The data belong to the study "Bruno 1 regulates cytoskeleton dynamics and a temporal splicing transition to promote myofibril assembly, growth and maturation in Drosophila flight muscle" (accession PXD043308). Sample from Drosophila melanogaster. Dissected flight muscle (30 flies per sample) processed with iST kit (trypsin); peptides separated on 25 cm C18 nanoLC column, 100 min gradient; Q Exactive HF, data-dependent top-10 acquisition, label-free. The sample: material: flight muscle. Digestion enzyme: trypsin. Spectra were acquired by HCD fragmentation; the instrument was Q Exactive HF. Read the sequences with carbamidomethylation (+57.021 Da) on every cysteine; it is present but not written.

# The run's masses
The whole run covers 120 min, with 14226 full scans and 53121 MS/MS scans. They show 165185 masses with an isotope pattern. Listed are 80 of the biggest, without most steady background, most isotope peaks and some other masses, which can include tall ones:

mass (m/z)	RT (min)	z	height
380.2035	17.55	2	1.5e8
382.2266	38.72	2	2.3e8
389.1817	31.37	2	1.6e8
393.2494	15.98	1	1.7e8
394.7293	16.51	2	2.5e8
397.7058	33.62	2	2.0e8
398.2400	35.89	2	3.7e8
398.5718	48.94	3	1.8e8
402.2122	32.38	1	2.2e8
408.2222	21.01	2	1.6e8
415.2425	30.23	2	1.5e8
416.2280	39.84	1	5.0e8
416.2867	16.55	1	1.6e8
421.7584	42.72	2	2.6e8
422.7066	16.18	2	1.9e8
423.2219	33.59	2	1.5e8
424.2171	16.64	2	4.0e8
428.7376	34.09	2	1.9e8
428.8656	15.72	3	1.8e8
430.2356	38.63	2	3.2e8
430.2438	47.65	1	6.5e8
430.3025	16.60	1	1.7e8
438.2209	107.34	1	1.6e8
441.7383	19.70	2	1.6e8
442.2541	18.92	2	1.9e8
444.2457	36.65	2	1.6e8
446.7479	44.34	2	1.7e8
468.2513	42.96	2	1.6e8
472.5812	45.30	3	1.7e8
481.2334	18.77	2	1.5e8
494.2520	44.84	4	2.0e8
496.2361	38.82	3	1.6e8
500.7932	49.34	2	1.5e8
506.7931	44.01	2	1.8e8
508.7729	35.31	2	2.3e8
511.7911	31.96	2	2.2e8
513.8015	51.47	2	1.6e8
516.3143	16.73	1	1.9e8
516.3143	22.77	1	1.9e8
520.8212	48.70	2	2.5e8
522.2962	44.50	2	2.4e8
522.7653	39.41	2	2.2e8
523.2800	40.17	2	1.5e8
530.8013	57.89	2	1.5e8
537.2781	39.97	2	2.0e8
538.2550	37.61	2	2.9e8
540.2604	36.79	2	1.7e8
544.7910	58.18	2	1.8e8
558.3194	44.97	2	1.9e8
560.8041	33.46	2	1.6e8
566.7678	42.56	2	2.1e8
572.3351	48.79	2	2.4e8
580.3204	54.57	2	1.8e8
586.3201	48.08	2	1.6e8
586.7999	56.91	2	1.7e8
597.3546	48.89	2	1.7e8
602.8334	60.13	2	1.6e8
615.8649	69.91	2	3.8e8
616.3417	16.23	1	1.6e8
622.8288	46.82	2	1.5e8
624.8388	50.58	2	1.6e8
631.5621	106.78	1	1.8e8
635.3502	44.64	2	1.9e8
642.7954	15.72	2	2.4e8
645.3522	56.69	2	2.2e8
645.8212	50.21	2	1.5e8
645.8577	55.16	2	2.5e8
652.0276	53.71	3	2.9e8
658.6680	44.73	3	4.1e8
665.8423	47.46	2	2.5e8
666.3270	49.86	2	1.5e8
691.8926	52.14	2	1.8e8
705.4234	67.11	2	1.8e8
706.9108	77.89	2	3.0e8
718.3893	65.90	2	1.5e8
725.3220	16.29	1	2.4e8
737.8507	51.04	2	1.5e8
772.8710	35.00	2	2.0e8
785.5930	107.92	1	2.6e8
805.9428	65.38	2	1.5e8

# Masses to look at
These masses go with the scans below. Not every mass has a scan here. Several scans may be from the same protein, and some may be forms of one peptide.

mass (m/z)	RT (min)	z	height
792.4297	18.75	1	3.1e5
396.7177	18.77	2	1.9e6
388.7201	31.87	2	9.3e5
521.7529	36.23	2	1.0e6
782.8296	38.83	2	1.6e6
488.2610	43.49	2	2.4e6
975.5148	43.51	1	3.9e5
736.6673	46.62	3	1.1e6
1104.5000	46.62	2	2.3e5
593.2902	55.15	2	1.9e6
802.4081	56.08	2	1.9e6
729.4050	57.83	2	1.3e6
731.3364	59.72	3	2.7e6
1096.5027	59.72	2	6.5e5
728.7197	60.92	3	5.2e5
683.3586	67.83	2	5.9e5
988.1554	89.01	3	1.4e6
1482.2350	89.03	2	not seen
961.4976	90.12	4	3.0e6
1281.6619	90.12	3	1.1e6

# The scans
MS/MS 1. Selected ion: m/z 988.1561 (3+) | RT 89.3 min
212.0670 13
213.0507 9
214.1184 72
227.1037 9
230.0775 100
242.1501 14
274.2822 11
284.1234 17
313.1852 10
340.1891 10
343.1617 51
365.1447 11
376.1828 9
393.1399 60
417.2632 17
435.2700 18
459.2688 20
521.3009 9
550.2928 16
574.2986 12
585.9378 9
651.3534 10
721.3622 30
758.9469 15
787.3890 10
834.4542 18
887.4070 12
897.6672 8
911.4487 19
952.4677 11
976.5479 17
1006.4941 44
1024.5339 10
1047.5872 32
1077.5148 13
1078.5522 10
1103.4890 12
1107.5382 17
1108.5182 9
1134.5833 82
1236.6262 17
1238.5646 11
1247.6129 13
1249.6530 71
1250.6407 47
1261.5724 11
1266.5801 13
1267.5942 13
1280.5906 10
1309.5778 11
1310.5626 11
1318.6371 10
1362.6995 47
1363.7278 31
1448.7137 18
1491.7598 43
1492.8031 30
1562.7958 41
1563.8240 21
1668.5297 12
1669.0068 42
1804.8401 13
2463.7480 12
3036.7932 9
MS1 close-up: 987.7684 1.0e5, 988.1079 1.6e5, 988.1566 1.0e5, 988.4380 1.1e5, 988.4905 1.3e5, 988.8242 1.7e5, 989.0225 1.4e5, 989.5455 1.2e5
Peak labels:
| m/z | ion |
|---|---|
| 459.2688 | y4 |
| 574.2986 | y5 +D |
| 721.3622 | y6 +F |
| 834.4542 | y7 +L |
| 1006.4941 | y9 +GD |
| 1266.5801 | b11 |
| 1267.5942 | b11 iso1 |
Peptide call: VFYHLGSFEDALTYALGAGDLFDVNAR with an M+1 precursor (confidence 90%)

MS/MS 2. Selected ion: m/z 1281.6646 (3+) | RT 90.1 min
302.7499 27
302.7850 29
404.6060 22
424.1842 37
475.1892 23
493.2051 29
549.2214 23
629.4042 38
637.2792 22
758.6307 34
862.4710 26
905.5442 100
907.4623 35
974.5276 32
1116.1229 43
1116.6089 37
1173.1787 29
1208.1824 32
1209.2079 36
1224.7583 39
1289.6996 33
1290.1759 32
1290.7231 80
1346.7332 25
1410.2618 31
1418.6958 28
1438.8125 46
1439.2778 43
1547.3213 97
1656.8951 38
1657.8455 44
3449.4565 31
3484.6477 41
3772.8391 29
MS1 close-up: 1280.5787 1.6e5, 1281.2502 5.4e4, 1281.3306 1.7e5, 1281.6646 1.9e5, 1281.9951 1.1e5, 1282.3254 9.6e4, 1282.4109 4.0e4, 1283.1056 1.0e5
Peak labels:
| m/z | ion |
|---|---|
| 629.4042 | y5 |
| 905.5442 | y7 +YL |
| 974.5276 | y17++ |
| 1116.1229 | y20++ +GLI |
| 1208.1824 | y22++ +AL |
| 1289.6996 | y23++ +Y |
| 1410.2618 | y26++ +GAL |
| 1438.8125 | y27++ +G |
| 1656.8951 | y31++ |
| 1116.6089 | y9-NH3 |
| 424.1842 | b5-H2O |
Peptide call: EAGPSSGYSEGGALYALGLIHANHGANIIDYLLQQLK with an M+2 precursor (confidence 90%)

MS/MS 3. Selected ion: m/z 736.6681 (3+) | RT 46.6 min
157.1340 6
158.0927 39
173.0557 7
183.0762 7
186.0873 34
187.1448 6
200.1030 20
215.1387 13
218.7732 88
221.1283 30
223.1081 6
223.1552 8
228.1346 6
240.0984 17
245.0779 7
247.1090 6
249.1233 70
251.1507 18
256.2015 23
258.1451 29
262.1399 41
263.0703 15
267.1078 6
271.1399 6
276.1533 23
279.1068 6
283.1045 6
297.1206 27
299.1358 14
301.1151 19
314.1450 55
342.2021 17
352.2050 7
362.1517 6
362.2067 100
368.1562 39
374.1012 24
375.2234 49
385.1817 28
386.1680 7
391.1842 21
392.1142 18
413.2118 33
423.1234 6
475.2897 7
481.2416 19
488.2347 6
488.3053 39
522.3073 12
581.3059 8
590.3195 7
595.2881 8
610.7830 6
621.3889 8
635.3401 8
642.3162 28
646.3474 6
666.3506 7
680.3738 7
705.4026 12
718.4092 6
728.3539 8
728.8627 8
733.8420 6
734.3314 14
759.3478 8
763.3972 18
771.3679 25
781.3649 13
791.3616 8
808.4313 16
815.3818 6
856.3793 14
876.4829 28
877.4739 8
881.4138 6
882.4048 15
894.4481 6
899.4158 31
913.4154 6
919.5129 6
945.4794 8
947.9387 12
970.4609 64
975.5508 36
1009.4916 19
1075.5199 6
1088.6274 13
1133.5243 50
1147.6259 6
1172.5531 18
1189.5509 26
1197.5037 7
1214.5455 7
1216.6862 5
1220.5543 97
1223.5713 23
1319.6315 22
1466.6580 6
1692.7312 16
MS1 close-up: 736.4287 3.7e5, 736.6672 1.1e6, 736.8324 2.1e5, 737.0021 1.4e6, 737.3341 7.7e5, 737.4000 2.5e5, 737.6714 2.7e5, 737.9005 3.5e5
Peak labels:
| m/z | ion |
|---|---|
| 276.1533 | y2 +EK |
| 413.2118 | y3 +H |
| 271.1399 | y4++ +Q |
| 642.3162 | y5 +T |
| 771.3679 | y6 +E |
| 899.4158 | y7 +Q |
| 970.4609 | y8 +A |
| 1133.5243 | y9 +Y |
| 1220.5543 | y10 +S |
| 610.7830 | y10++ |
| 1319.6315 | y11 +V |
| 1466.6580 | y12 +M[+15.9949] |
| 733.8420 | y12++ |
| 791.3616 | y13++ +D |
| 947.9387 | y16++ +AIE |
| 186.0873 | b2 +NA |
| 314.1450 | b3 +Q |
| 385.1817 | b4 +A |
| 258.1451 | y2-H2O |
| 262.1399 | y4-H2O++ |
| 881.4138 | y7-H2O |
| 882.4048 | y7-NH3 |
| 759.3478 | y13-CH4SO++ |
| 1692.7312 | y14-H2O |
| 297.1206 | b3-NH3 |
| 368.1562 | b4-NH3 |
| 481.2416 | b5-NH3 |
| 158.0927 | a2 |
| 200.1030 | internal-AQ |
| 245.0779 | internal-ED |
| 247.1090 | internal-M[+15.9949]V |
| 263.0703 | internal-DM[+15.9949] |
| 267.1078 | internal-HE |
| 374.1012 | internal-EDM[+15.9949]-H2O |
| 392.1142 | internal-EDM[+15.9949] |
Peptide call: NAQAIEDM[+15.9949]VSYAQETQHEK (confidence 99%)

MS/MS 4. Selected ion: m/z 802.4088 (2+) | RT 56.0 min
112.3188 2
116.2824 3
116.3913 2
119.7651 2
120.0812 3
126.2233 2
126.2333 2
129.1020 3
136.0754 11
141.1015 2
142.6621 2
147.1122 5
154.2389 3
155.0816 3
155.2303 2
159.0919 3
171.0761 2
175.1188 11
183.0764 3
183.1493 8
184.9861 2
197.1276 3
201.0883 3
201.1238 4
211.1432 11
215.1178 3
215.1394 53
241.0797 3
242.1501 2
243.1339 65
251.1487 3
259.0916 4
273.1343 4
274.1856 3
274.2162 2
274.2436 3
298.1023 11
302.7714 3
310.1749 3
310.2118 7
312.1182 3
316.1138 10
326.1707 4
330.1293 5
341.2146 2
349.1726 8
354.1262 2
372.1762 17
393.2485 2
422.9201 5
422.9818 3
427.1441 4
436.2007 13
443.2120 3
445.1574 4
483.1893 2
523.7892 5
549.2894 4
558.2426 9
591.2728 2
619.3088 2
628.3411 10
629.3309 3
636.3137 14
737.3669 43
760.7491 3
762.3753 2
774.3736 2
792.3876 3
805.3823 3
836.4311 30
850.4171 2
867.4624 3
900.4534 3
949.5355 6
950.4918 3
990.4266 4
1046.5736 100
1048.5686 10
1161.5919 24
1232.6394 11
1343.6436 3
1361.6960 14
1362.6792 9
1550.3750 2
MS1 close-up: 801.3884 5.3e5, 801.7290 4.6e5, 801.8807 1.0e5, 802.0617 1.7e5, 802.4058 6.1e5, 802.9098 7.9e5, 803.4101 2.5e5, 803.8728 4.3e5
Peak labels:
| m/z | ion |
|---|---|
| 147.1122 | y1 +K |
| 349.1726 | y3 +SD |
| 436.2007 | y4 +S |
| 549.2894 | y5 +L |
| 636.3137 | y6 +S |
| 737.3669 | y7 +T |
| 836.4311 | y8 +V |
| 949.5355 | y9 +L |
| 1046.5736 | y10 +P |
| 523.7892 | y10++ |
| 1161.5919 | y11 +D |
| 1232.6394 | y12 +A |
| 1361.6960 | y13 +E |
| 243.1339 | b2 +LE |
| 372.1762 | b3 +E |
| 443.2120 | b4 +A |
| 558.2426 | b5 +D |
| 867.4624 | b8 +PLV |
| 129.1020 | y1-H2O |
| 1343.6436 | y13-H2O |
| 950.4918 | b9-H2O |
| 215.1394 | a2 |
| 183.0764 | internal-EA-H2O |
| 183.1493 | internal-PL-CO |
| 201.0883 | internal-EA |
| 201.1238 | internal-VT |
| 211.1432 | internal-PL |
| 241.0797 | internal-EE-H2O |
| 259.0916 | internal-EE |
| 298.1023 | internal-EAD-H2O |
| 310.2118 | internal-PLV |
| 312.1182 | internal-EEA-H2O |
| 316.1138 | internal-EAD |
| 326.1707 | internal-DPL |
| 330.1293 | internal-EEA |
| 445.1574 | internal-EEAD |
Peptide call: LEEADPLVTSLSSDK (confidence 99%)

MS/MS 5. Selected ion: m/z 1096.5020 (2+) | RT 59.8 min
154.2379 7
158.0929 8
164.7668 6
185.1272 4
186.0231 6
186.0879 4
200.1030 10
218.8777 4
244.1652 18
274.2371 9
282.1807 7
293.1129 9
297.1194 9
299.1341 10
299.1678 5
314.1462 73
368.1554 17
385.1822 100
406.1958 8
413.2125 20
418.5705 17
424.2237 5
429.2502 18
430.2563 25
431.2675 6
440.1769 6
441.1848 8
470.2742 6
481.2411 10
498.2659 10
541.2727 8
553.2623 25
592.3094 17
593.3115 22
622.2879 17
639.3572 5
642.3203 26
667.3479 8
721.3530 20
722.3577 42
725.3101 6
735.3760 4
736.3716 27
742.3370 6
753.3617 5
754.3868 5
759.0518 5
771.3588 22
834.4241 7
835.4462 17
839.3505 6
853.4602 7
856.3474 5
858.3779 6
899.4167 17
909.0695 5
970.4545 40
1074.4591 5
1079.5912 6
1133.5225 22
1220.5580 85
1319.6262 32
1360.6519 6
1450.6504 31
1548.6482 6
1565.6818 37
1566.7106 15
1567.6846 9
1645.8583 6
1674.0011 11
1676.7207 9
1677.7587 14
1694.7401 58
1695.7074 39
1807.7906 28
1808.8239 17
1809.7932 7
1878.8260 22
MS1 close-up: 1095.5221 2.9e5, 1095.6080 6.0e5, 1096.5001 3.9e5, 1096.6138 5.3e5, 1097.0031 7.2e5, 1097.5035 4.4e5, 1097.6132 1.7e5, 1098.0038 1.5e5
Relative to scan 3, this peptide measures about 15.99 Da lighter. Shared peaks include that scan's y3, y5, y6, y7, y8, y9, y10 and y11. Moved by the same mass: that scan's y12 to 1450.6504.
Peak labels:
| m/z | ion |
|---|---|
| 413.2125 | y3 +HEK |
| 541.2727 | y4 +Q |
| 642.3203 | y5 +T |
| 771.3588 | y6 +E |
| 899.4167 | y7 +Q |
| 970.4545 | y8 +A |
| 1133.5225 | y9 +Y |
| 1220.5580 | y10 +S |
| 1319.6262 | y11 +V |
| 1450.6504 | y12 +M |
| 1565.6818 | y13 +D |
| 1694.7401 | y14 +E |
| 1807.7906 | y15 +I |
| 1878.8260 | y16 +A |
| 186.0879 | b2 +NA |
| 314.1462 | b3 +Q |
| 385.1822 | b4 +A |
| 498.2659 | b5 +I |
| 742.3370 | b7 +ED |
| 753.3617 | y6-H2O |
| 1548.6482 | y13-NH3 |
| 1676.7207 | y14-H2O |
| 839.3505 | y14-NH3++ |
| 297.1194 | b3-NH3 |
| 368.1554 | b4-NH3 |
| 481.2411 | b5-NH3 |
| 725.3101 | b7-NH3 |
| 856.3474 | b8-NH3 |
| 158.0929 | a2 |
| 470.2742 | a5 |
| 185.1272 | internal-AI |
| 200.1030 | internal-AQ |
Peptide call: NAQAIEDMVSYAQETQHEK (confidence 99%)

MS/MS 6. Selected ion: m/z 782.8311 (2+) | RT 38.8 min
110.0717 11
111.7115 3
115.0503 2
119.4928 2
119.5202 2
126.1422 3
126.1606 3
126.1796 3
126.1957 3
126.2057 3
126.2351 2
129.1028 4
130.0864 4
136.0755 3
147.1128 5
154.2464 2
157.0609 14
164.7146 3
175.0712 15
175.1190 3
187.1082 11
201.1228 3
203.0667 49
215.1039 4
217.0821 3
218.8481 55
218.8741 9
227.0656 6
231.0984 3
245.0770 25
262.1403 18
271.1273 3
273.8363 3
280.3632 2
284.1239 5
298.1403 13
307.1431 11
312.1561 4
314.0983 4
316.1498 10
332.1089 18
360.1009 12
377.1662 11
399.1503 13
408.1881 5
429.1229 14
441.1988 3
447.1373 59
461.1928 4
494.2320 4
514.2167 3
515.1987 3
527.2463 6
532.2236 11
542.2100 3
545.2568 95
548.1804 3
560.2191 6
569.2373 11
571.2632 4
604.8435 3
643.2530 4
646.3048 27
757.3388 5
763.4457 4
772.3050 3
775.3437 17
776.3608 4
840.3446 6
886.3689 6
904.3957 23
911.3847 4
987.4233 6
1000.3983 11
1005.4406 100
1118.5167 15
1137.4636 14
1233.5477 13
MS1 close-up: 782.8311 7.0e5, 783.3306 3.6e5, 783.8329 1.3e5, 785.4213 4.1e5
Peak labels:
| m/z | ion |
|---|---|
| 147.1128 | y1 +K |
| 262.1403 | y2 +D |
| 377.1662 | y3 +D |
| 545.2568 | y5 +PA |
| 646.3048 | y6 +T |
| 775.3437 | y7 +E |
| 904.3957 | y8 +E |
| 1005.4406 | y9 +T |
| 1118.5167 | y10 +I |
| 1233.5477 | y11 +D |
| 203.0667 | b2 +SD |
| 332.1089 | b3 +E |
| 447.1373 | b4 +D |
| 560.2191 | b5 +I |
| 129.1028 | y1-H2O |
| 130.0864 | y1-NH3 |
| 527.2463 | y5-H2O |
| 757.3388 | y7-H2O |
| 886.3689 | y8-H2O |
| 987.4233 | y9-H2O |
| 314.0983 | b3-H2O |
| 429.1229 | b4-H2O |
| 542.2100 | b5-H2O |
| 643.2530 | b6-H2O |
| 772.3050 | b7-H2O |
| 175.0712 | a2 |
| 532.2236 | a5 |
| 217.0821 | internal-DE-CO |
| 227.0656 | internal-DE-H2O |
| 231.0984 | internal-TE |
| 245.0770 | internal-DE |
| 284.1239 | internal-PAD |
| 360.1009 | internal-DED |
| 399.1503 | internal-PADD |
Peptide call: SDEDITEETPADDK (confidence 99%)

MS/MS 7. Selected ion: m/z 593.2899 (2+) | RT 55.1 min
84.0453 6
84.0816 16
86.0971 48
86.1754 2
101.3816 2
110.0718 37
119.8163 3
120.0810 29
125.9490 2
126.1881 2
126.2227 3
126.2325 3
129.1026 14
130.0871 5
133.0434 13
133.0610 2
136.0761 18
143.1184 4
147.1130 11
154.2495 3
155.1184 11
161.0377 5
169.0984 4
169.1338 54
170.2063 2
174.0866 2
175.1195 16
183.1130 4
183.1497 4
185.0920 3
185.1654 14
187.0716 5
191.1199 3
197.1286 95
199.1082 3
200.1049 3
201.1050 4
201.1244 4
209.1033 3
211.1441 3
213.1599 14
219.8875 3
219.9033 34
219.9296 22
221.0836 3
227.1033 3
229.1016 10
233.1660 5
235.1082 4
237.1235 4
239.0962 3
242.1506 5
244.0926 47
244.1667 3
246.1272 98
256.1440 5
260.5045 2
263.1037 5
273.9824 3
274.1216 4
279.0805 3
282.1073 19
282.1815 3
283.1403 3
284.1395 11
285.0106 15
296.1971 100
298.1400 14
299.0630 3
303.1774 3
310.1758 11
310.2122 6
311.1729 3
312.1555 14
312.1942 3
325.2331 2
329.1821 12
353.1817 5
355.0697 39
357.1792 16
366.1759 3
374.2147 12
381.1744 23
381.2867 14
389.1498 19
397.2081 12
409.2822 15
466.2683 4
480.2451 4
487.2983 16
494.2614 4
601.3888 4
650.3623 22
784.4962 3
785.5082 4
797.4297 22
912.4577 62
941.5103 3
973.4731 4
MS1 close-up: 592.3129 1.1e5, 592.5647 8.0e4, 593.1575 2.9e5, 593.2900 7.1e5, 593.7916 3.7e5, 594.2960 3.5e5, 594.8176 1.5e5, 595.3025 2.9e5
Peak labels:
| m/z | ion |
|---|---|
| 175.1195 | y1 +R |
| 303.1774 | y2 +Q |
| 374.2147 | y3 +A |
| 487.2983 | y4 +I |
| 650.3623 | y5 +Y |
| 797.4297 | y6 +F |
| 912.4577 | y7 +D |
| 274.1216 | b2 +CI |
| 389.1498 | b3 +D |
| 133.0434 | a1 |
| 246.1272 | a2 |
| 84.0453 | immonium Q-NH3 |
| 86.0971 | immonium L/I |
| 120.0810 | immonium F |
| 136.0761 | immonium Y |
Peptide call: CIDFYIAQR (confidence 99%)

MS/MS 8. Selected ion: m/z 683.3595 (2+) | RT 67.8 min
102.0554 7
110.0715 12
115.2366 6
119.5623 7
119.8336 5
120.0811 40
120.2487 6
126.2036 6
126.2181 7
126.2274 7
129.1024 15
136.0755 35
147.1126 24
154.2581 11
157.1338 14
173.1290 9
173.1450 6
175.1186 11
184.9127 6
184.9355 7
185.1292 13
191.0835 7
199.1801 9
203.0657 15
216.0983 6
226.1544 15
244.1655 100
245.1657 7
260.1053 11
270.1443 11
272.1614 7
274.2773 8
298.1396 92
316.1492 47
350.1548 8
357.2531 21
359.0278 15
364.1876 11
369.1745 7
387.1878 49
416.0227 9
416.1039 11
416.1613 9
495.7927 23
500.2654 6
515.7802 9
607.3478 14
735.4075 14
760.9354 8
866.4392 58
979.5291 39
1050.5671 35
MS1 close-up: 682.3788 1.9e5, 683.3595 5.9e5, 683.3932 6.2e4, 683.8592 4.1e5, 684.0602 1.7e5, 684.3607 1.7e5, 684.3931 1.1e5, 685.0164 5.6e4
Peak labels:
| m/z | ion |
|---|---|
| 147.1126 | y1 +K |
| 244.1655 | y2 +P |
| 357.2531 | y3 +L |
| 607.3478 | y5 +SY |
| 735.4075 | y6 +Q |
| 866.4392 | y7 +M |
| 979.5291 | y8 +L |
| 1050.5671 | y9 +A |
| 203.0657 | b2 +DS |
| 316.1492 | b3 +L |
| 387.1878 | b4 +A |
| 500.2654 | b5 +L |
| 129.1024 | y1-H2O |
| 226.1544 | y2-H2O |
| 298.1396 | b3-H2O |
| 369.1745 | b4-H2O |
| 157.1338 | internal-LA-CO |
| 185.1292 | internal-LA |
| 216.0983 | internal-QS |
| 260.1053 | internal-MQ |
| 272.1614 | internal-SLA |
| 364.1876 | internal-SYL |
| 136.0755 | immonium Y |
Peptide call: DSLALMQSYLPK (confidence 99%)

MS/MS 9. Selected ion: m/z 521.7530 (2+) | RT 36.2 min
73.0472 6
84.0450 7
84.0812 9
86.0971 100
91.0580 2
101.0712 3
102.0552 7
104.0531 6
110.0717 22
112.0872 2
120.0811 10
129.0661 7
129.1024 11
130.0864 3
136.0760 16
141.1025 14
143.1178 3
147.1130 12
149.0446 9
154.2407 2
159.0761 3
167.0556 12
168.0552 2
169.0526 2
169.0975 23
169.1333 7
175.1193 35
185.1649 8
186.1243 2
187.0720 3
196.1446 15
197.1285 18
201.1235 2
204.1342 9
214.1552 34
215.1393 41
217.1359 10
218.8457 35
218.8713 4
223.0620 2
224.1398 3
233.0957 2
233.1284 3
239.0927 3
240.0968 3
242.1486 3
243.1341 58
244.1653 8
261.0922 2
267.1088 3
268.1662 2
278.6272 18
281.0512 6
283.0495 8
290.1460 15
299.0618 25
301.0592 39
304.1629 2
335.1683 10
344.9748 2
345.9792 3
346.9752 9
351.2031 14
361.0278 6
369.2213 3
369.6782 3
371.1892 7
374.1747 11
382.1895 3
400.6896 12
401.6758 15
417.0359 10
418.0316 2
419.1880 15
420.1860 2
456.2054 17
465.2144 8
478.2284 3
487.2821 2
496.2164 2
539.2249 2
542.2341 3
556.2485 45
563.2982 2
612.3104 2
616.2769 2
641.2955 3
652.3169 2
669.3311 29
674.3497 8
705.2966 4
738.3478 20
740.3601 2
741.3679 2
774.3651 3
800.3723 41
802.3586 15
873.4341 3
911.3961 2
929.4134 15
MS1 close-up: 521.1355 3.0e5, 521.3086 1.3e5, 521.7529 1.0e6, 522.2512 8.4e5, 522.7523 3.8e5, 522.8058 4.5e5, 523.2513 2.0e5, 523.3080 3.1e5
Peak labels:
| m/z | ion |
|---|---|
| 175.1193 | y1 +R |
| 290.1460 | y2 +D |
| 419.1880 | y3 +E |
| 556.2485 | y4 +H |
| 278.6272 | y4++ |
| 669.3311 | y5 +L |
| 335.1683 | y5++ |
| 800.3723 | y6 +M |
| 400.6896 | y6++ |
| 929.4134 | y7 +E |
| 465.2144 | y7++ |
| 243.1341 | b2 +IE |
| 374.1747 | b3 +M |
| 539.2249 | y4-NH3 |
| 911.3961 | y7-H2O |
| 456.2054 | y7-H2O++ |
| 215.1393 | a2 |
| 233.0957 | internal-EM-CO |
| 261.0922 | internal-EM |
| 267.1088 | internal-HE |
| 382.1895 | internal-MLH |
| 84.0450 | immonium E-H2O |
| 86.0971 | immonium L/I |
| 102.0552 | immonium E |
| 104.0531 | immonium M |
| 110.0717 | immonium H |
| 112.0872 | immonium R-NH3 |
Peptide call: IEMLHEDR (confidence 99%)

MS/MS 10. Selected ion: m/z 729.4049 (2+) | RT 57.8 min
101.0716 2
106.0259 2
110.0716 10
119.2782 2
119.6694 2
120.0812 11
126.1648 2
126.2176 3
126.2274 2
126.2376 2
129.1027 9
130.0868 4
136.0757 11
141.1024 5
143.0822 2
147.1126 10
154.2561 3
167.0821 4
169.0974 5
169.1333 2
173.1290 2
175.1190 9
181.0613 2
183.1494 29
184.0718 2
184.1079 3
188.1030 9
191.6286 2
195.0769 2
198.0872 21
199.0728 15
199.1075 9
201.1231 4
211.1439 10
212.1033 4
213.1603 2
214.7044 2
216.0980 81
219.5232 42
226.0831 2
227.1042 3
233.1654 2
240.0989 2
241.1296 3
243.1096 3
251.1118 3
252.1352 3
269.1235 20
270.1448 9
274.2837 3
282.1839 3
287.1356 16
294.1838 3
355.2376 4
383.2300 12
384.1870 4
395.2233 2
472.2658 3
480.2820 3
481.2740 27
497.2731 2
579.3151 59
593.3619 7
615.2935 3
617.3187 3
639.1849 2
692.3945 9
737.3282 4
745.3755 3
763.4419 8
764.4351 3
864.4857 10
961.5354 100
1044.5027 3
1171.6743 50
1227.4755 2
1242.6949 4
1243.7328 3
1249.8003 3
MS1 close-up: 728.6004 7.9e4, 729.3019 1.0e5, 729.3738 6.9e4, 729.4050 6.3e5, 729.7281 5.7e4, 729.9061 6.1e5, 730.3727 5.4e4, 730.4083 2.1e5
Peak labels:
| m/z | ion |
|---|---|
| 147.1126 | y1 +K |
| 294.1838 | y2 +F |
| 395.2233 | y3 +T |
| 579.3151 | y5 +PS |
| 692.3945 | y6 +L |
| 763.4419 | y7 +A |
| 864.4857 | y8 +T |
| 961.5354 | y9 +P |
| 481.2740 | y9++ |
| 1171.6743 | y11 +PI |
| 1242.6949 | y12 +A |
| 216.0980 | b2 +NT |
| 287.1356 | b3 +A |
| 384.1870 | b4 +P |
| 497.2731 | b5 +I |
| 129.1027 | y1-H2O |
| 130.0868 | y1-NH3 |
| 472.2658 | y9-H2O++ |
| 198.0872 | b2-H2O |
| 199.0728 | b2-NH3 |
| 269.1235 | b3-H2O |
| 188.1030 | a2 |
| 141.1024 | internal-AP-CO |
| 169.0974 | internal-AP |
| 183.1494 | internal-PI-CO |
| 199.1075 | internal-PT |
| 211.1439 | internal-PI |
| 252.1352 | internal-TAP-H2O |
| 270.1448 | internal-TAP |
| 282.1839 | internal-API |
| 383.2300 | internal-TAPI |
| 480.2820 | internal-PIPTA |
| 120.0812 | immonium F |
Peptide call: NTAPIPTALPSTFK (confidence 99%)

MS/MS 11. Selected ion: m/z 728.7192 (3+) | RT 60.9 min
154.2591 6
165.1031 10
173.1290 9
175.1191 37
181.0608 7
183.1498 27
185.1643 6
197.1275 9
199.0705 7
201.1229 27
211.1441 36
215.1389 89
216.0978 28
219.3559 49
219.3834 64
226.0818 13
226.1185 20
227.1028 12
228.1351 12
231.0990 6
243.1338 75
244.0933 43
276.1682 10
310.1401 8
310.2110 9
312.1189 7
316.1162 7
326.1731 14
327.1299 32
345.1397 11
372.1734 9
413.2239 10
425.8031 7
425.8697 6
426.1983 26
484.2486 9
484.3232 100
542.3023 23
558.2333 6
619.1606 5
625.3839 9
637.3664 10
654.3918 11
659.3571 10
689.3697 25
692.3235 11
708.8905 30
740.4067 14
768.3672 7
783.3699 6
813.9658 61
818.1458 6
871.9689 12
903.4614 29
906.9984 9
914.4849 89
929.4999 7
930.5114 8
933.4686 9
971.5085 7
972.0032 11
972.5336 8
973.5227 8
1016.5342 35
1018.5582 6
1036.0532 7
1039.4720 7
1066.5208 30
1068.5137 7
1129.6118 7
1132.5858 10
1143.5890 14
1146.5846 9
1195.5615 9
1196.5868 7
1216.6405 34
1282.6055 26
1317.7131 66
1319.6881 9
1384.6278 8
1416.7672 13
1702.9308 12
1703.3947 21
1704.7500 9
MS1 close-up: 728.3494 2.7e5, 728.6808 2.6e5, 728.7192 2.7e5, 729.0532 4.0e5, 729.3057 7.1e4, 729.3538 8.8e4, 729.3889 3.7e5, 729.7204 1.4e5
Against scan 4, this peptide measures about 580.33 Da heavier. Recurring here: that scan's b2, b3 and b5. Moved by the same mass: scan 4's y3 to 929.4999 (y8 here), y4 to 1016.5342 (y9 here), y5 to 1129.6118 (y10 here), y6 to 1216.6405 (y11 here), y7 to 1317.7131 (y12 here).
Peak labels:
| m/z | ion |
|---|---|
| 175.1191 | y1 +R |
| 484.3232 | y4 +PVL |
| 929.4999 | y8 |
| 1016.5342 | y9 +S |
| 1129.6118 | y10 +L |
| 1216.6405 | y11 +S |
| 1317.7131 | y12 +T |
| 659.3571 | y12++ |
| 1416.7672 | y13 +V |
| 708.8905 | y13++ |
| 813.9658 | y15++ +PL |
| 906.9984 | y17++ +AD |
| 971.5085 | y18++ +E |
| 243.1338 | b2 +LE |
| 372.1734 | b3 +E |
| 558.2333 | b5 +AD |
| 768.3672 | b7 +PL |
| 413.2239 | y7-NH3++ |
| 215.1389 | a2 |
| 310.2110 | internal-PLV |
| 316.1162 | internal-EAD |
| 326.1731 | internal-DPL |
| 930.5114 | y8 iso1 |
| 972.0032 | y18++ iso1 |
Peptide call: LEEADPLVTSLSSDKDPVLR (confidence 99%)

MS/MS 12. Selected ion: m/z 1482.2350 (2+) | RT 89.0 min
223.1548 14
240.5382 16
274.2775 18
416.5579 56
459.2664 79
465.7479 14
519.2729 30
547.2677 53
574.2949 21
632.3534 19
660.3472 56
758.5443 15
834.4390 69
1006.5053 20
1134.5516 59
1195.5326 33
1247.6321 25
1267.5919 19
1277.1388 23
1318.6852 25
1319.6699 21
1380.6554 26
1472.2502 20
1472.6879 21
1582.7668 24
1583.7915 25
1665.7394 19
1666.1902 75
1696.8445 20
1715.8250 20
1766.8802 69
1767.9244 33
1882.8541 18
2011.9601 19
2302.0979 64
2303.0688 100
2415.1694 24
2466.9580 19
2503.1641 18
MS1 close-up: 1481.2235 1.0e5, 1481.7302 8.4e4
Peak labels:
| m/z | ion |
|---|---|
| 459.2664 | y4 |
| 574.2949 | y5 +D |
| 834.4390 | y7 +LF |
| 1006.5053 | y9 +GD |
| 1134.5516 | y11 +GA |
| 1247.6321 | y12 +L |
| 1318.6852 | y13 +A |
| 1582.7668 | y15 +TY |
| 1766.8802 | y17 +AL |
| 2302.0979 | y22 |
| 2415.1694 | y23 +L |
| 547.2677 | b4 |
| 660.3472 | b5 +L |
| 1195.5326 | b10 |
| 2503.1641 | b23 |
| 519.2729 | a4 |
| 632.3534 | a5 |
| 1472.6879 | p-NH3++ |
Peptide call: VFYHLGSFEDALTYALGAGDLFDVNAR with an M+2 precursor (confidence 90%)

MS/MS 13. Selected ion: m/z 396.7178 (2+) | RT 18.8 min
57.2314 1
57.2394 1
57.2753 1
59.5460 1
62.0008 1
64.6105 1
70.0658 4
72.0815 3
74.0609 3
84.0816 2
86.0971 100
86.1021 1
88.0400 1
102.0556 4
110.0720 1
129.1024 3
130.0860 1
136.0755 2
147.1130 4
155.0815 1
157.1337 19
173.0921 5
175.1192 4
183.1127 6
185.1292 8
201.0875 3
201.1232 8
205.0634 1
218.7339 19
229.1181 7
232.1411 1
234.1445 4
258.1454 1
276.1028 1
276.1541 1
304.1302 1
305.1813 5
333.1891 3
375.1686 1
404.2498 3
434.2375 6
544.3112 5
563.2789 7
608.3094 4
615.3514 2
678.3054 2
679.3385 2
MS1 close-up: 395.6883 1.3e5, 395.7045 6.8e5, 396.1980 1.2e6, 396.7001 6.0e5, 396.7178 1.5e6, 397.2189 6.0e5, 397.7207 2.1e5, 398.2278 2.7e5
Peak labels:
| m/z | ion |
|---|---|
| 147.1130 | y1 +K |
| 234.1445 | y2 +S |
| 305.1813 | y3 +A |
| 404.2498 | y4 +V |
| 608.3094 | y6 +GM[+15.9949] |
| 679.3385 | y7 +A |
| 185.1292 | b2 +LA |
| 129.1024 | y1-H2O |
| 130.0860 | y1-NH3 |
| 544.3112 | y6-CH4SO |
| 157.1337 | a2 |
| 205.0634 | internal-GM[+15.9949] |
| 258.1454 | internal-VAS |
| 276.1028 | internal-AGM[+15.9949] |
| 304.1302 | internal-GM[+15.9949]V |
| 375.1686 | internal-AGM[+15.9949]V |
| 72.0815 | immonium V |
| 84.0816 | immonium K-NH3 |
| 86.0971 | immonium L/I |
Peptide call: LAGM[+15.9949]VASK (confidence 99%)
Probable co-eluting peptide: LDETTGR, charge 2, m/z 396.20; its peaks: y1 175.1192, b2 229.1181, y2 232.1411, y3 333.1891, y4 434.2375, y5 563.2789, y6 678.3054

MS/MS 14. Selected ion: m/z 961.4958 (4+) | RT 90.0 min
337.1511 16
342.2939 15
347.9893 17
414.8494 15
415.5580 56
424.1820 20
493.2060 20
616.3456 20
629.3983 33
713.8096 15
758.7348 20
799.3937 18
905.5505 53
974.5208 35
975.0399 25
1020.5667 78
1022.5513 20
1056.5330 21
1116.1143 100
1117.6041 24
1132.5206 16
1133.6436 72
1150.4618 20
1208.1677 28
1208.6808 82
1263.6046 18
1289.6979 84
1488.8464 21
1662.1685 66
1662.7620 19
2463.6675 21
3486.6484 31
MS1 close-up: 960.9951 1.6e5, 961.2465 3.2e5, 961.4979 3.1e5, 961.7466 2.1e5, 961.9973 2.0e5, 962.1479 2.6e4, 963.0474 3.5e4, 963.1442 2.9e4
Peak labels:
| m/z | ion |
|---|---|
| 629.3983 | y5 |
| 905.5505 | y7 +YL |
| 1020.5667 | y8 +D |
| 1133.6436 | y9 +I |
| 1488.8464 | y13 |
| 974.5208 | y17++ |
| 1116.1143 | y20++ +GLI |
| 1208.1677 | y22++ +AL |
| 1289.6979 | y23++ +Y |
| 1150.4618 | b13 |
| 1022.5513 | y18-NH3++ |
| 337.1511 | b4-H2O |
| 424.1820 | b5-H2O |
Peptide call: EAGPSSGYSEGGALYALGLIHANHGANIIDYLLQQLK with an M+2 precursor (confidence 90%)

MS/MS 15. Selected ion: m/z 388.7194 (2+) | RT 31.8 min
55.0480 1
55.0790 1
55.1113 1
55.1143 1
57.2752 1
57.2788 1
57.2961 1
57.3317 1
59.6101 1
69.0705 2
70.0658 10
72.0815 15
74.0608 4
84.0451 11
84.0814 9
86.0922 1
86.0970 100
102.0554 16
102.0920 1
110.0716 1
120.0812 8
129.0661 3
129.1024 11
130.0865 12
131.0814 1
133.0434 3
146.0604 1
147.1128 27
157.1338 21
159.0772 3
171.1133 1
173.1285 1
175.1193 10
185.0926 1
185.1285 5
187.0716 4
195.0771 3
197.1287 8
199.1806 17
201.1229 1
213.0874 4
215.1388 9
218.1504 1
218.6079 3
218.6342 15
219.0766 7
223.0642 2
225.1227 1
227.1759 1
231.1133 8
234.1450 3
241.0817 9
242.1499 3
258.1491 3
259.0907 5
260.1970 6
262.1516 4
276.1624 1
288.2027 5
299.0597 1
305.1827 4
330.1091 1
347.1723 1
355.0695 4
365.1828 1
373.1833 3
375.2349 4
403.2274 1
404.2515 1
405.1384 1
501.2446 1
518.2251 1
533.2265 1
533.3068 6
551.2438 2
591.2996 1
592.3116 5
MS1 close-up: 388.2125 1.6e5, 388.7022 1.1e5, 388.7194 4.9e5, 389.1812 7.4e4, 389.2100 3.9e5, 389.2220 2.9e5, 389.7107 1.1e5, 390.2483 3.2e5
Relative to scan 13, this peptide measures about 16.00 Da lighter. Shared peaks include scan 13's b2, y1, y2, y3 and y4. Shifted by that mass: scan 13's y6 to 592.3116.
Peak labels:
| m/z | ion |
|---|---|
| 147.1128 | y1 +K |
| 234.1450 | y2 +S |
| 305.1827 | y3 +A |
| 404.2515 | y4 +V |
| 592.3116 | y6 +GM |
| 185.1285 | b2 +LA |
| 242.1499 | b3 +G |
| 129.1024 | y1-H2O |
| 130.0865 | y1-NH3 |
| 157.1338 | a2 |
| 129.0661 | internal-AG |
| 131.0814 | internal-AS-CO |
| 159.0772 | internal-AS |
| 171.1133 | internal-VA |
| 72.0815 | immonium V |
| 84.0814 | immonium K-NH3 |
| 86.0970 | immonium L/I |
Peptide call: LAGMVASK (confidence 99%)

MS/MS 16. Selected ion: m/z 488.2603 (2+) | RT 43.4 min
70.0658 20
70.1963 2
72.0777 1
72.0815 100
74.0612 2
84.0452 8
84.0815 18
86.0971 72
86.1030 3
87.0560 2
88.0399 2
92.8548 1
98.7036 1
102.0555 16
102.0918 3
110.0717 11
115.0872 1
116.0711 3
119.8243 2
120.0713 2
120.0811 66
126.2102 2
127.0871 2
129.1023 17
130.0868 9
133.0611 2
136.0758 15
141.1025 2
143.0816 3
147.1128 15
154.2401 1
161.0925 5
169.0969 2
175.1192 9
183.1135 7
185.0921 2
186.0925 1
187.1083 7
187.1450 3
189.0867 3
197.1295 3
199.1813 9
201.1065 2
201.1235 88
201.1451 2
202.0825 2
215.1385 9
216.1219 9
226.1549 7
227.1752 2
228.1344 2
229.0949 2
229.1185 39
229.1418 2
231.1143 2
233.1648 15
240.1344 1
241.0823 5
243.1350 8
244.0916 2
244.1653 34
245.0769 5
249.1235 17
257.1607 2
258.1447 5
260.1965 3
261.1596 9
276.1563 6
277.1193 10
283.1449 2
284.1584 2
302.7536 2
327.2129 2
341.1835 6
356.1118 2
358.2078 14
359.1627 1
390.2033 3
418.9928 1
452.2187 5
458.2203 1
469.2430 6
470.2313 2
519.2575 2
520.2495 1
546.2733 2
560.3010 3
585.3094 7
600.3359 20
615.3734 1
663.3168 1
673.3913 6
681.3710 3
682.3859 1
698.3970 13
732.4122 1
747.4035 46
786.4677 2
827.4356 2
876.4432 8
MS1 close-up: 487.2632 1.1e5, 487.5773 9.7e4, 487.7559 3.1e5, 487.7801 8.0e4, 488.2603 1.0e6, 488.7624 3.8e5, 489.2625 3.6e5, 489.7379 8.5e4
Peak labels:
| m/z | ion |
|---|---|
| 147.1128 | y1 +K |
| 244.1653 | y2 +P |
| 358.2078 | y3 +N |
| 600.3359 | y5 +IE |
| 747.4035 | y6 +F |
| 876.4432 | y7 +E |
| 229.1185 | b2 +VE |
| 129.1023 | y1-H2O |
| 130.0868 | y1-NH3 |
| 226.1549 | y2-H2O |
| 341.1835 | y3-NH3 |
| 469.2430 | y4-H2O |
| 201.1235 | a2 |
| 215.1385 | internal-IE-CO |
| 233.1648 | internal-FI-CO |
| 243.1350 | internal-IE |
| 244.0916 | internal-EN |
| 249.1235 | internal-EF-CO |
| 261.1596 | internal-FI |
| 277.1193 | internal-EF |
| 390.2033 | internal-EFI |
| 70.0658 | immonium P |
| 72.0815 | immonium V |
| 84.0452 | immonium E-H2O |
| 84.0815 | immonium K-NH3 |
| 86.0971 | immonium L/I |
| 87.0560 | immonium N |
| 102.0555 | immonium E |
| 120.0811 | immonium F |
Peptide call: VEFIENPK (confidence 99%)

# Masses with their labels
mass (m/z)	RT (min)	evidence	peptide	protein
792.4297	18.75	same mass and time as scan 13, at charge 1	LAGM[+15.9949]VASK	Rpn2
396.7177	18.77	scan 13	LAGM[+15.9949]VASK	Rpn2
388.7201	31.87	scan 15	LAGMVASK	Rpn2
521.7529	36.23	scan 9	IEMLHEDR	Rpn2
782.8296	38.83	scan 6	SDEDITEETPADDK	Rpn2
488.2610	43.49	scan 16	VEFIENPK	Rpn2
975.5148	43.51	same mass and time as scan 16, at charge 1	VEFIENPK	Rpn2
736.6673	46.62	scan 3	NAQAIEDM[+15.9949]VSYAQETQHEK	Rpn2
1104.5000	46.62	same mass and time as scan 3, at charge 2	NAQAIEDM[+15.9949]VSYAQETQHEK	Rpn2
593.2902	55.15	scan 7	CIDFYIAQR	Rpn2
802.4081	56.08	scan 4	LEEADPLVTSLSSDK	Rpn2
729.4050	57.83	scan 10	NTAPIPTALPSTFK	Rpn2
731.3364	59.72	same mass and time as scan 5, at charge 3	NAQAIEDMVSYAQETQHEK	Rpn2
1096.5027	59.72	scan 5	NAQAIEDMVSYAQETQHEK	Rpn2
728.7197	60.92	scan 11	LEEADPLVTSLSSDKDPVLR	Rpn2
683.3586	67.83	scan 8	DSLALMQSYLPK	Rpn2
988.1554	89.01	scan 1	VFYHLGSFEDALTYALGAGDLFDVNAR with an M+1 precursor	Rpn2
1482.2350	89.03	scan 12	VFYHLGSFEDALTYALGAGDLFDVNAR with an M+2 precursor	Rpn2
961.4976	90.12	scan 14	EAGPSSGYSEGGALYALGLIHANHGANIIDYLLQQLK with an M+2 precursor	Rpn2
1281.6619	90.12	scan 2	EAGPSSGYSEGGALYALGLIHANHGANIIDYLLQQLK with an M+2 precursor	Rpn2

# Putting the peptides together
- Scans 1, 2, 3, 4, 5, 6, 7, 8, 9, 10, 11, 12, 13, 14, 15 and 16: 12 peptides of 26S proteasome non-ATPase regulatory subunit 1 (Rpn2, Q9V3P6). These scans cover residues 46-53, 60-94, 105-121, 273-286, 305-318, 433-481, 540-558 and 575-594 of its 1020 residues.